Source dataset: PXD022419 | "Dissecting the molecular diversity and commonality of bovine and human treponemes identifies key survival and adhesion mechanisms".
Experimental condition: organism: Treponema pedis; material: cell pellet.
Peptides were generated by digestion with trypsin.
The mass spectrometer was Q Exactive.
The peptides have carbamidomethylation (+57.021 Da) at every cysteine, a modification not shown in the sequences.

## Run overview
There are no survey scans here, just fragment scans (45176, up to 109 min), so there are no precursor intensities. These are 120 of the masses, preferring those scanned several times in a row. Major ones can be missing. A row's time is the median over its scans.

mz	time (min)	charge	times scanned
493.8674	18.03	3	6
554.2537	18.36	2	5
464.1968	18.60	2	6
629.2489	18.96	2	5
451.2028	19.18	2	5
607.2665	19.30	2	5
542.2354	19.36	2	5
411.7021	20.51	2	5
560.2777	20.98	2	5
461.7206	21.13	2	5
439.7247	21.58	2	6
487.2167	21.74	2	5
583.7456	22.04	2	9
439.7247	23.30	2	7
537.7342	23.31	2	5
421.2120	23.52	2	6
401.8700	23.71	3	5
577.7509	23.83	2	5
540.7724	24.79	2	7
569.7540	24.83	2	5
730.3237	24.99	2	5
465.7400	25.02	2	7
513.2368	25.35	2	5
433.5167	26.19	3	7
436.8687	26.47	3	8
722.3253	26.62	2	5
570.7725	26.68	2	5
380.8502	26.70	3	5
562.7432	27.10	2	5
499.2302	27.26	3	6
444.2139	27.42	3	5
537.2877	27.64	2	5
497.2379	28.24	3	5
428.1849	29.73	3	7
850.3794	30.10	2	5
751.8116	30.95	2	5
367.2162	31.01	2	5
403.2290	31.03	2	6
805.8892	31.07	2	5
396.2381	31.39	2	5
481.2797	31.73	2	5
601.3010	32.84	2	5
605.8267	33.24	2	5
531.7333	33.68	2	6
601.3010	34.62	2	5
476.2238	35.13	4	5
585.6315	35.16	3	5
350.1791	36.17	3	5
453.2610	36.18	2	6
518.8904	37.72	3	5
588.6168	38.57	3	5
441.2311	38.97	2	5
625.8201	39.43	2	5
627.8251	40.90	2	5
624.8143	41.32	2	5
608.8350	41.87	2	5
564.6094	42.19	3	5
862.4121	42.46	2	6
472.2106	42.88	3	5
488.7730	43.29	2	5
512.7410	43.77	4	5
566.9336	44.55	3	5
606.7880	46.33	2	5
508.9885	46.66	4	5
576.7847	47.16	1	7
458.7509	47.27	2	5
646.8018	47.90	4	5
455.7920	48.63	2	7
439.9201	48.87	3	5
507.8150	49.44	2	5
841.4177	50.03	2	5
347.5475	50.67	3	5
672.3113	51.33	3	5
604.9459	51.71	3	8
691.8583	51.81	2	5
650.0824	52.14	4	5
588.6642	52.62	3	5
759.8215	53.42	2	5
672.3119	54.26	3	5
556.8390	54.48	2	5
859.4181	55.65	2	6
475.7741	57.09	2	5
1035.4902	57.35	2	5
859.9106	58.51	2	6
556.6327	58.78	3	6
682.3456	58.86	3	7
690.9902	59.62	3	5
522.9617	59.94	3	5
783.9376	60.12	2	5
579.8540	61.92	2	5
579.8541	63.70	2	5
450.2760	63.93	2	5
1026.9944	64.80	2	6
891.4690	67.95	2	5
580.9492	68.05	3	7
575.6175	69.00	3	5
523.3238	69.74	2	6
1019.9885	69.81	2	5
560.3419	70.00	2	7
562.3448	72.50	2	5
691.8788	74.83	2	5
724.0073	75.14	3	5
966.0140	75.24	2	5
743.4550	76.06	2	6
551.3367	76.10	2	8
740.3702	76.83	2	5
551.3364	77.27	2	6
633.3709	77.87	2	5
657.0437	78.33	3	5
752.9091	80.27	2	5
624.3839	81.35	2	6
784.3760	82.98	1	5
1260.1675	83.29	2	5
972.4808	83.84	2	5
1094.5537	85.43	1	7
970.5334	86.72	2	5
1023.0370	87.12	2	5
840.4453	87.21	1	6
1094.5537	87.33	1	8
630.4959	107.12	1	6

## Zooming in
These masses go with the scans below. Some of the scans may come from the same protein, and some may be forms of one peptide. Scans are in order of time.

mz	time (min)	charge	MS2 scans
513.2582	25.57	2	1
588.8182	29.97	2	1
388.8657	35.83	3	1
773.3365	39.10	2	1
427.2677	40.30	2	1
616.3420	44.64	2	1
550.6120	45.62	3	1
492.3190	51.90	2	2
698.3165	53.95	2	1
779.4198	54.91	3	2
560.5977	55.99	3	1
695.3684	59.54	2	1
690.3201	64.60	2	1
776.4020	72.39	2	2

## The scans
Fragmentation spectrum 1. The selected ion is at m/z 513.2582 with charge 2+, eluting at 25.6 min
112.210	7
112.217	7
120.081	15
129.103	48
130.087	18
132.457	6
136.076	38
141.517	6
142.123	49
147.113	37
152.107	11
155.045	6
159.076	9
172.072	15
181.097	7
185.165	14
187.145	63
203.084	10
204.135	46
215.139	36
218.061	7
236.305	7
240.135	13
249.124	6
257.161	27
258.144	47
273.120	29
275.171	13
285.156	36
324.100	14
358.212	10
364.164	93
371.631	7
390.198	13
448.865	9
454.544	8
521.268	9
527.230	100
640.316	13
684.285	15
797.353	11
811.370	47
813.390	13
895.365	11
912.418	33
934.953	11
Top candidate: ITGNIYCGK - secure
Interpreted peaks:
m/z 147.113: y_1
m/z 204.135: y_2
m/z 364.164: y_3
m/z 527.230: y_4
m/z 640.316: y_5
m/z 811.370: y_7
m/z 912.418: y_8
m/z 215.139: b_2
m/z 129.103: y_1-18
m/z 130.087: y_1-17
m/z 187.145: a_2
m/z 159.076: int. TG
m/z 172.072: int. GN
m/z 218.061: int. CG
m/z 273.120: int. TGN
m/z 285.156: int. GNI
m/z 324.100: int. YC
m/z 136.076: immonium Y

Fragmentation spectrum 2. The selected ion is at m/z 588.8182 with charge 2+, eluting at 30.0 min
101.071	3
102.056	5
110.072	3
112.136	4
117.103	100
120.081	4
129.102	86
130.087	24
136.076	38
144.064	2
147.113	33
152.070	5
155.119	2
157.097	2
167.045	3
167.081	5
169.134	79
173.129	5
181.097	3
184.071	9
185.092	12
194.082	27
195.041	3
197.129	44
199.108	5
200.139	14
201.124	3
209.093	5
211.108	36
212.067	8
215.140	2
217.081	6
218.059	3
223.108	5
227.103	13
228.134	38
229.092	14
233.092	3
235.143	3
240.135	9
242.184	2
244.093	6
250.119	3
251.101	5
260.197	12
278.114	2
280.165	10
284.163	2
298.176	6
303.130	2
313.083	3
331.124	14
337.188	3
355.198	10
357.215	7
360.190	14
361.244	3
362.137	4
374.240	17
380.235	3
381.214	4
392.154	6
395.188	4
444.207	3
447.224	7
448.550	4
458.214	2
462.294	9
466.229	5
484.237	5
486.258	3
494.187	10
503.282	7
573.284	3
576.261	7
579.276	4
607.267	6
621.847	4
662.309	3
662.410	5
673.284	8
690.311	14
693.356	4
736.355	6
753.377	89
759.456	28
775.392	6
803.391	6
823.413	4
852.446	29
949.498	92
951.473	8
Top candidate: VQPVYSENLK - secure
Interpreted peaks:
m/z 147.113: y_1
m/z 260.197: y_2
m/z 374.240: y_3
m/z 503.282: y_4
m/z 753.377: y_6
m/z 852.446: y_7
m/z 949.498: y_8
m/z 228.134: b_2
m/z 803.391: b_7
m/z 129.102: y_1-18
m/z 130.087: y_1-17
m/z 357.215: y_3-17
m/z 486.258: y_4-17
m/z 573.284: y_5-17
m/z 736.355: y_6-17
m/z 211.108: b_2-17
m/z 200.139: a_2
m/z 331.124: int. SEN
m/z 360.190: int. PVY
m/z 444.207: int. SENL
m/z 447.224: int. PVYS
m/z 494.187: int. YSEN
m/z 690.311: int. PVYSEN
m/z 101.071: immonium Q
m/z 102.056: immonium E
m/z 136.076: immonium Y
Apparently also in the isolation window: NNYKPEKEPSITTLK, charge 3, m/z 587.99; its peaks: b_2 229.092, y_3 361.244, b_3 392.154, y_4 462.294, y_6 662.410, y_7 759.456

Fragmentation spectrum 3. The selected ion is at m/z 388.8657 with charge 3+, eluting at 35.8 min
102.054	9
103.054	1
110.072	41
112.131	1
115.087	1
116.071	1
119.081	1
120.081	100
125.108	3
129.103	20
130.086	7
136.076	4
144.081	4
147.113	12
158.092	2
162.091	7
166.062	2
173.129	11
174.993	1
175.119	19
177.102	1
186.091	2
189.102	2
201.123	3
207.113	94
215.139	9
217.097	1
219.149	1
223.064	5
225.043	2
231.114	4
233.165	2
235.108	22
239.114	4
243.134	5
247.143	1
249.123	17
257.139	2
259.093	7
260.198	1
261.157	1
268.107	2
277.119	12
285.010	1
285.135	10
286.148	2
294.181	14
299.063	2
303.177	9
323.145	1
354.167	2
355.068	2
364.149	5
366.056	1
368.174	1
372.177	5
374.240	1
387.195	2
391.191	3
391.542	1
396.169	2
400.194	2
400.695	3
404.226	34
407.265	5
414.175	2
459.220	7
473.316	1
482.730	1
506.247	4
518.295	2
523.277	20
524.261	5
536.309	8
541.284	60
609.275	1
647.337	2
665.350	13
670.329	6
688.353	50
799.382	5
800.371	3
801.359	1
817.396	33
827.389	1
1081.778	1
Top candidate: LSFEFHTQR - secure
Interpreted peaks:
m/z 175.119: y_1
m/z 303.177: y_2
m/z 404.226: y_3
m/z 541.284: y_4
m/z 688.353: y_5
m/z 817.396: y_6
m/z 201.123: b_2
m/z 158.092: y_1-17
m/z 286.148: y_2-17
m/z 387.195: y_3-17
m/z 523.277: y_4-18
m/z 524.261: y_4-17
m/z 799.382: y_6-18
m/z 800.371: y_6-17
m/z 400.194: y_6-18(2+)
m/z 459.220: b_4-18
m/z 372.177: b_6-18(2+)
m/z 173.129: a_2
m/z 207.113: int. SF-28
m/z 217.097: int. SF-18
m/z 235.108: int. SF
m/z 239.114: int. HT
m/z 249.123: int. FE-28
m/z 257.139: int. FH-28
m/z 277.119: int. FE
m/z 285.135: int. FH
m/z 364.149: int. SFE
m/z 396.169: int. EFH-18
m/z 414.175: int. EFH
m/z 102.054: immonium E
m/z 110.072: immonium H
m/z 120.081: immonium F

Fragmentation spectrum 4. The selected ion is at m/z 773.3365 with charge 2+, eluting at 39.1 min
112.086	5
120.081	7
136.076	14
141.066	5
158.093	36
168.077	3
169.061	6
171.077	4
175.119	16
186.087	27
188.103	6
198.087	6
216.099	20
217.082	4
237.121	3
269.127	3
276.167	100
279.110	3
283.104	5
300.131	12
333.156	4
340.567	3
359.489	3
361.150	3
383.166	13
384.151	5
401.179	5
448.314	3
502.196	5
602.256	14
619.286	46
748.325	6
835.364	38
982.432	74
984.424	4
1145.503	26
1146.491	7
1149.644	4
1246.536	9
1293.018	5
Top candidate: NANTYFSEPMDTR - secure
Interpreted peaks:
m/z 175.119: y_1
m/z 276.167: y_2
m/z 619.286: y_5
m/z 748.325: y_6
m/z 835.364: y_7
m/z 982.432: y_8
m/z 1145.503: y_9
m/z 1246.536: y_10
m/z 186.087: b_2
m/z 300.131: b_3
m/z 401.179: b_4
m/z 602.256: y_5-17
m/z 168.077: b_2-18
m/z 169.061: b_2-17
m/z 283.104: b_3-17
m/z 383.166: b_4-18
m/z 384.151: b_4-17
m/z 158.093: a_2
m/z 188.103: int. NT-28
m/z 198.087: int. NT-18
m/z 216.099: int. NT
m/z 217.082: int. SE
m/z 112.086: immonium R-17
m/z 120.081: immonium F
m/z 136.076: immonium Y

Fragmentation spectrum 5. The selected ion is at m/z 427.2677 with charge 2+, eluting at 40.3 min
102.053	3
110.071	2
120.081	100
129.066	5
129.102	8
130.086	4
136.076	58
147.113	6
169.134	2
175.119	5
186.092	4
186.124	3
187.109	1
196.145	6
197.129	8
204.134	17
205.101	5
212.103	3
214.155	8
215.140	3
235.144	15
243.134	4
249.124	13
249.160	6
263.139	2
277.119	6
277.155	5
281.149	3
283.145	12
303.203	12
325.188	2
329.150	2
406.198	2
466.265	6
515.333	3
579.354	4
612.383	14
Top candidate: QIPNLLR - probable
Interpreted peaks:
m/z 175.119: y_1
m/z 515.333: y_4
m/z 612.383: y_5
m/z 214.155: a_2

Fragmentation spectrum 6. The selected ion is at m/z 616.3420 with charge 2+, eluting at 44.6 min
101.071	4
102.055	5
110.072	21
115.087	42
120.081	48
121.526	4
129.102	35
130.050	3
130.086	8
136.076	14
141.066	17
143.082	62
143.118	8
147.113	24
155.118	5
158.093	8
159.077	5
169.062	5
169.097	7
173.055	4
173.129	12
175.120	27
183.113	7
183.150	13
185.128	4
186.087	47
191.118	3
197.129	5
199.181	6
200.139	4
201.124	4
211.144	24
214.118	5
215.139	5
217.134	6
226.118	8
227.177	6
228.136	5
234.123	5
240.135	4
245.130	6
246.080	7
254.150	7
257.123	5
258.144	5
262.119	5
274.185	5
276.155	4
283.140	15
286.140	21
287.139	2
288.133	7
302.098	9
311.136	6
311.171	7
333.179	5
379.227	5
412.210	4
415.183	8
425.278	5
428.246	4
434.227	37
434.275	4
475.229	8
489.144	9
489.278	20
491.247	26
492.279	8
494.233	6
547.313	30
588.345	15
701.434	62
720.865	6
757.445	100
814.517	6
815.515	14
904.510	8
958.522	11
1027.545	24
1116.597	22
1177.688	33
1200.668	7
Top candidate: AAANFPILTGEK - secure
Interpreted peaks:
m/z 147.113: y_1
m/z 276.155: y_2
m/z 333.179: y_3
m/z 434.227: y_4
m/z 547.313: y_5
m/z 757.445: y_7
m/z 379.227: y_7(2+)
m/z 904.510: y_8
m/z 143.082: b_2
m/z 214.118: b_3
m/z 475.229: b_5
m/z 129.102: y_1-18
m/z 130.086: y_1-17
m/z 258.144: y_2-18
m/z 311.136: b_4-17
m/z 115.087: a_2
m/z 257.123: int. AAN
m/z 425.278: int. PILT
m/z 102.055: immonium E
m/z 120.081: immonium F
Apparently also in the isolation window: LGDEIIVNTVR, charge 2, m/z 614.85; its peaks: y_1 175.120, y_2 274.185, b_3 286.140, b_4 415.183, y_4 489.278, y_5 588.345, y_6 701.434, y_7 814.517

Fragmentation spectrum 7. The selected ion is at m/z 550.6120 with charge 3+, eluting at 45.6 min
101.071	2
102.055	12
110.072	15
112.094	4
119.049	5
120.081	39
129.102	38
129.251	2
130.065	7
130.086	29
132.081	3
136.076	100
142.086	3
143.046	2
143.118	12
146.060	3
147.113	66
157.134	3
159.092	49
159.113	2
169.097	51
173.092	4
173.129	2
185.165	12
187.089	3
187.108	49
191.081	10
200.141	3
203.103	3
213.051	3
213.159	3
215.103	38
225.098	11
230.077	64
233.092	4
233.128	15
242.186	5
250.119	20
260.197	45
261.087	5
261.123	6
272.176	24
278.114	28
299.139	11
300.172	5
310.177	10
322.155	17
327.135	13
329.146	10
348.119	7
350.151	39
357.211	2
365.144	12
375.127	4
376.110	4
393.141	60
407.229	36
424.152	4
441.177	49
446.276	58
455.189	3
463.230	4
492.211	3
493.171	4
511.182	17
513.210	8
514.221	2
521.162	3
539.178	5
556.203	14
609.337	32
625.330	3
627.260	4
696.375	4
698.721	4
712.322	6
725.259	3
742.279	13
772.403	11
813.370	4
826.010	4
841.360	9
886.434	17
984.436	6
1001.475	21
Top candidate: TESHSLGELAAFPYK - secure
Interpreted peaks:
m/z 147.113: y_1
m/z 310.177: y_2
m/z 407.229: y_3
m/z 625.330: y_5
m/z 696.375: y_6
m/z 455.189: b_4
m/z 712.322: b_7
m/z 841.360: b_8
m/z 129.102: y_1-18
m/z 130.086: y_1-17
m/z 203.103: a_2
m/z 813.370: a_8
m/z 102.055: immonium E
m/z 110.072: immonium H
m/z 120.081: immonium F
m/z 136.076: immonium Y
Apparently also in the isolation window: VDNYYWLK, charge 2, m/z 550.78; its peaks: b_2 215.103, y_2 260.197, b_3 329.146, y_3 446.276, b_4 492.211, y_4 609.337, y_5 772.403, y_7 1001.475

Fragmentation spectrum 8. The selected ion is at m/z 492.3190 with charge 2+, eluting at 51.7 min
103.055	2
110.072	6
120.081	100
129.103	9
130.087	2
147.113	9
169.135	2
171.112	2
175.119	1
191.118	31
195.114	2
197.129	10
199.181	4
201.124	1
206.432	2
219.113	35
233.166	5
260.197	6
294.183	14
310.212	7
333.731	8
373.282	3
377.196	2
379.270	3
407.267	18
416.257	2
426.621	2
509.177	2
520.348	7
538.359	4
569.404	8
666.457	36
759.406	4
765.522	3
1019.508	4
Top candidate: FAVPPVILK - secure
Interpreted peaks:
m/z 147.113: y_1
m/z 260.197: y_2
m/z 373.282: y_3
m/z 569.404: y_5
m/z 666.457: y_6
m/z 333.731: y_6(2+)
m/z 765.522: y_7
m/z 219.113: b_2
m/z 129.103: y_1-18
m/z 130.087: y_1-17
m/z 191.118: a_2
m/z 169.135: int. VP-28
m/z 171.112: int. AV
m/z 195.114: int. PP
m/z 197.129: int. VP
m/z 294.183: int. VPP
m/z 310.212: int. PVI
m/z 407.267: int. PPVI
m/z 520.348: int. PPVIL
m/z 120.081: immonium F

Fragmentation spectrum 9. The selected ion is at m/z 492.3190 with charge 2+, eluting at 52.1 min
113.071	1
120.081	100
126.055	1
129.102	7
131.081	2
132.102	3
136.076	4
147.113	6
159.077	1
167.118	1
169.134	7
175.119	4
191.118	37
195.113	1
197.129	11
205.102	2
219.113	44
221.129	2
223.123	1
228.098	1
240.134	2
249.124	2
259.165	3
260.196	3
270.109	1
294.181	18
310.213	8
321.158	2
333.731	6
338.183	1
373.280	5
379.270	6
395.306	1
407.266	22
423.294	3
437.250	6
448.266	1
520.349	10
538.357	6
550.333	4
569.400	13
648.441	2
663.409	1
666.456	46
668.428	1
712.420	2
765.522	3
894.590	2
The same precursor as scan 8 and at about the same time. Recurring here: that scan's b_2, y_1, y_2, y_3, y_5, y_6, y_6(2+) and y_7.
Top candidate: FAVPPVILK - secure
Interpreted peaks:
m/z 147.113: y_1
m/z 260.196: y_2
m/z 373.280: y_3
m/z 569.400: y_5
m/z 666.456: y_6
m/z 333.731: y_6(2+)
m/z 765.522: y_7
m/z 219.113: b_2
m/z 129.102: y_1-18
m/z 191.118: a_2
m/z 167.118: int. PP-28
m/z 169.134: int. VP-28
m/z 195.113: int. PP
m/z 197.129: int. VP
m/z 294.181: int. VPP
m/z 310.213: int. PVI
m/z 407.266: int. PPVI
m/z 423.294: int. PVIL
m/z 520.349: int. PPVIL
m/z 120.081: immonium F

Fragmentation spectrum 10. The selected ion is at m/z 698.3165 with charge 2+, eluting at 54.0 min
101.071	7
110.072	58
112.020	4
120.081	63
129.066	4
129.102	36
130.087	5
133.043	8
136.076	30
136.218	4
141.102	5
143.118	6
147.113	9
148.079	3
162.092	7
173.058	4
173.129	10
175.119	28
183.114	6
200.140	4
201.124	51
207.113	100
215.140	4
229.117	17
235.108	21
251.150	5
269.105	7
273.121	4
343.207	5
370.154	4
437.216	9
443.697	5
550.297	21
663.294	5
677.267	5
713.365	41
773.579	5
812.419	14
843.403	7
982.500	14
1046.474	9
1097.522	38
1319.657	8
Top candidate: SFDSM[Oxidation]VYLFDR - secure
Interpreted peaks:
m/z 175.119: y_1
m/z 437.216: y_3
m/z 550.297: y_4
m/z 713.365: y_5
m/z 235.108: b_2
m/z 273.121: y_2-17
m/z 982.500: y_8-64
m/z 1097.522: y_9-64
m/z 207.113: a_2
m/z 120.081: immonium F
m/z 136.076: immonium Y

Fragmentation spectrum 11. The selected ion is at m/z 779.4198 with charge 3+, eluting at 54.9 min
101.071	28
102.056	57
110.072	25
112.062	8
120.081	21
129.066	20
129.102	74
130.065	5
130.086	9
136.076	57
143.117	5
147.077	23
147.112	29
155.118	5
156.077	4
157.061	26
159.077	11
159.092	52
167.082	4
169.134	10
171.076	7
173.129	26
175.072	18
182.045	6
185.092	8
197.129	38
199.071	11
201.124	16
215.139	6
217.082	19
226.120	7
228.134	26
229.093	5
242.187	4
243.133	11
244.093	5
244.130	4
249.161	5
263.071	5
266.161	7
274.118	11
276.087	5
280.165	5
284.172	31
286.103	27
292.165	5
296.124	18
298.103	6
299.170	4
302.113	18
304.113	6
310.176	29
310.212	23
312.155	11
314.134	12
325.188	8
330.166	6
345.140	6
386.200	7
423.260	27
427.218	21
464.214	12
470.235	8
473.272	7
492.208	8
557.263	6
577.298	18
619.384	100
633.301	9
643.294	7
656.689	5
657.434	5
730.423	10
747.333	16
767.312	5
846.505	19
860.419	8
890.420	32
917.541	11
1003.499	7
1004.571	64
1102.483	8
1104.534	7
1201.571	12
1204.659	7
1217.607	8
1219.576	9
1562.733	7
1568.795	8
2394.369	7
Top candidate: IKDGYPSELESISAVQPVLYK - secure
Interpreted peaks:
m/z 147.112: y_1
m/z 310.176: y_2
m/z 423.260: y_3
m/z 619.384: y_5
m/z 846.505: y_7
m/z 917.541: y_8
m/z 1004.571: y_9
m/z 242.187: b_2
m/z 577.298: b_5
m/z 890.420: b_8
m/z 1003.499: b_9
m/z 1219.576: b_11
m/z 129.102: y_1-18
m/z 130.086: y_1-17
m/z 292.165: y_2-18
m/z 147.077: y_2-17(2+)
m/z 730.423: y_6-17
m/z 1201.571: b_11-18
m/z 296.124: int. PSE-18
m/z 299.170: int. AVQ
m/z 310.212: int. PVL
m/z 312.155: int. SEL-18
m/z 314.134: int. PSE
m/z 325.188: int. VQP
m/z 330.166: int. SEL
m/z 386.200: int. SAVQ
m/z 427.218: int. PSEL
m/z 464.214: int. KDGY
m/z 473.272: int. PVLY
m/z 643.294: int. PSELES
m/z 101.071: immonium Q
m/z 102.056: immonium E
m/z 136.076: immonium Y

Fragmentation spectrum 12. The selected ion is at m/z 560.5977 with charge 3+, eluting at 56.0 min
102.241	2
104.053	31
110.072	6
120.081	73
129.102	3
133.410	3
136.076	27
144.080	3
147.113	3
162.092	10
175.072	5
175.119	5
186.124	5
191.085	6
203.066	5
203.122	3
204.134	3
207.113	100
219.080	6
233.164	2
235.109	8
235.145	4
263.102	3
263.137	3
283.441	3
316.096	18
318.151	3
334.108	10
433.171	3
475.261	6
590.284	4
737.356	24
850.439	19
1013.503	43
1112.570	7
Top candidate: SFDSMVYLFDRDGK - secure
Interpreted peaks:
m/z 147.113: y_1
m/z 204.134: y_2
m/z 475.261: y_4
m/z 590.284: y_5
m/z 737.356: y_6
m/z 850.439: y_7
m/z 1013.503: y_8
m/z 1112.570: y_9
m/z 235.109: b_2
m/z 129.102: y_1-18
m/z 186.124: y_2-18
m/z 207.113: a_2
m/z 175.072: int. DS-28
m/z 191.085: int. SM-28
m/z 203.066: int. DS
m/z 219.080: int. SM
m/z 235.145: int. VY-28
m/z 263.102: int. FD
m/z 263.137: int. VY
m/z 316.096: int. DSM-18
m/z 334.108: int. DSM
m/z 433.171: int. DSMV
m/z 104.053: immonium M
m/z 120.081: immonium F
m/z 136.076: immonium Y

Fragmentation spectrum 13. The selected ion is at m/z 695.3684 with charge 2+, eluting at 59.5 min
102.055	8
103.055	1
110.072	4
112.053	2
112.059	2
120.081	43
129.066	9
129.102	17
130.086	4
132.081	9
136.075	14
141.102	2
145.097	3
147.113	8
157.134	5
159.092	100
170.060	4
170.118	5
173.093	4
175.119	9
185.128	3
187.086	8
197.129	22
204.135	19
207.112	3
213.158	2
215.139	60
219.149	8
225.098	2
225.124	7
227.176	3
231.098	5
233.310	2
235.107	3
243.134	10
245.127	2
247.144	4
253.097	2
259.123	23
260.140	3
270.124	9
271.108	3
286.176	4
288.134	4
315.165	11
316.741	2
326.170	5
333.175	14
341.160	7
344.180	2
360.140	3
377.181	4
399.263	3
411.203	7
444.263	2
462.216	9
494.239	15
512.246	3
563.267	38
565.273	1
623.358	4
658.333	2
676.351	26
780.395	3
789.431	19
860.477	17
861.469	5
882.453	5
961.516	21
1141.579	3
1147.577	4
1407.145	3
Top candidate: EIWTAILTEEGK - secure
Interpreted peaks:
m/z 147.113: y_1
m/z 204.135: y_2
m/z 333.175: y_3
m/z 462.216: y_4
m/z 563.267: y_5
m/z 676.351: y_6
m/z 789.431: y_7
m/z 860.477: y_8
m/z 961.516: y_9
m/z 1147.577: y_10
m/z 243.134: b_2
m/z 129.102: y_1-18
m/z 130.086: y_1-17
m/z 315.165: y_3-18
m/z 658.333: y_6-18
m/z 225.124: b_2-18
m/z 411.203: b_3-18
m/z 512.246: b_4-18
m/z 102.055: a_1
m/z 215.139: a_2
m/z 145.097: int. TA-28
m/z 157.134: int. AI-28
m/z 173.093: int. TA
m/z 185.128: int. AI
m/z 227.176: int. IL
m/z 231.098: int. TE
m/z 260.140: int. WT-28
m/z 270.124: int. WT-18
m/z 286.176: int. TAI
m/z 288.134: int. WT
m/z 326.170: int. LTE-18
m/z 344.180: int. LTE
m/z 360.140: int. TEE
m/z 399.263: int. TAIL
m/z 159.092: immonium W

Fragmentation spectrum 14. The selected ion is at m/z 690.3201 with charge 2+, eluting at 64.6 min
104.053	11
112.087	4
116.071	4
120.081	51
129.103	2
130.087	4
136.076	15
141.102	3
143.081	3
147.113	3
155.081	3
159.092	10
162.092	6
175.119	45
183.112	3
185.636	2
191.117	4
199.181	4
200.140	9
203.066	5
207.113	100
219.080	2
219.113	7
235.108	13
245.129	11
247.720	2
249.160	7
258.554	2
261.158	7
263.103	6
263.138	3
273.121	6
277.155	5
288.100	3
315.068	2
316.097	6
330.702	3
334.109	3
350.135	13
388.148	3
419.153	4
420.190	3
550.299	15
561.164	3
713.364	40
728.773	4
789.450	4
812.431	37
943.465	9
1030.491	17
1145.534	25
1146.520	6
Compared with scan 10, the neutral mass is about 15.99 Da lighter. Shared peaks include scan 10's b_2, y_1, y_4 and y_5.
Top candidate: SFDSMVYLFDR - secure
Interpreted peaks:
m/z 175.119: y_1
m/z 550.299: y_4
m/z 713.364: y_5
m/z 812.431: y_6
m/z 943.465: y_7
m/z 1145.534: y_9
m/z 235.108: b_2
m/z 350.135: b_3
m/z 273.121: y_2-17
m/z 420.190: y_3-17
m/z 419.153: b_4-18
m/z 207.113: a_2
m/z 203.066: int. DS
m/z 219.080: int. SM
m/z 249.160: int. YL-28
m/z 261.158: int. LF
m/z 263.103: int. FD
m/z 263.138: int. VY
m/z 277.155: int. YL
m/z 316.097: int. DSM-18
m/z 334.109: int. DSM
m/z 104.053: immonium M
m/z 112.087: immonium R-17
m/z 120.081: immonium F
m/z 136.076: immonium Y

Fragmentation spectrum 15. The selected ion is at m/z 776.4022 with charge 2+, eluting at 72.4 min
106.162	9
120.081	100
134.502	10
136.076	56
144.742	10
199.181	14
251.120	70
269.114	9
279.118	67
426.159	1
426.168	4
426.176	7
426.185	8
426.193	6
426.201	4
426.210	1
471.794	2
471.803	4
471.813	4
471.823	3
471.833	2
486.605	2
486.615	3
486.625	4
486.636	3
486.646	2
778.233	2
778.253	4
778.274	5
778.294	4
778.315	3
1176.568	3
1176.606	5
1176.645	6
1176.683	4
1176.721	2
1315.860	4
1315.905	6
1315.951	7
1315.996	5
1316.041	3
Top candidate: no reliable match

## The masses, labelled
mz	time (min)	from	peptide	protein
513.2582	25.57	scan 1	ITGNIYCGK	Uncharacterized protein (S6A962)
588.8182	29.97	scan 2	VQPVYSENLK	Uncharacterized protein (S6A962)
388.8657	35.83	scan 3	LSFEFHTQR	Uncharacterized protein (S6A962)
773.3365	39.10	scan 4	NANTYFSEPMDTR	Uncharacterized protein (S6A962)
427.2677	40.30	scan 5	QIPNLLR	Uncharacterized protein (S6A962)
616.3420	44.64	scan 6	AAANFPILTGEK	Uncharacterized protein (S6A962)
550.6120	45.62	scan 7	TESHSLGELAAFPYK	Uncharacterized protein (S6A962)
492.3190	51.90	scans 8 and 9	FAVPPVILK	Uncharacterized protein (S6A962)
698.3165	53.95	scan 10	SFDSM[Oxidation]VYLFDR	Uncharacterized protein (S6A962)
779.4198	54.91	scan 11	IKDGYPSELESISAVQPVLYK	Uncharacterized protein (S6A962)
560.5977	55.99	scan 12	SFDSMVYLFDRDGK	Uncharacterized protein (S6A962)
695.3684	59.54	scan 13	EIWTAILTEEGK	Uncharacterized protein (S6A962)
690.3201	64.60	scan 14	SFDSMVYLFDR	Uncharacterized protein (S6A962)
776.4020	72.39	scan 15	no label	-

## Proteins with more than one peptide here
- Scans 1, 2, 3, 4, 5, 6, 7, 8, 9, 10, 11, 12, 13 and 14: 12 peptides of Uncharacterized protein (TPE_2547, S6A962, Treponema pedis). These scans cover residues 563-569, 596-619, 624-632, 699-719, 738-750, 768-802, 807-818 and 842-851 of its 957 residues.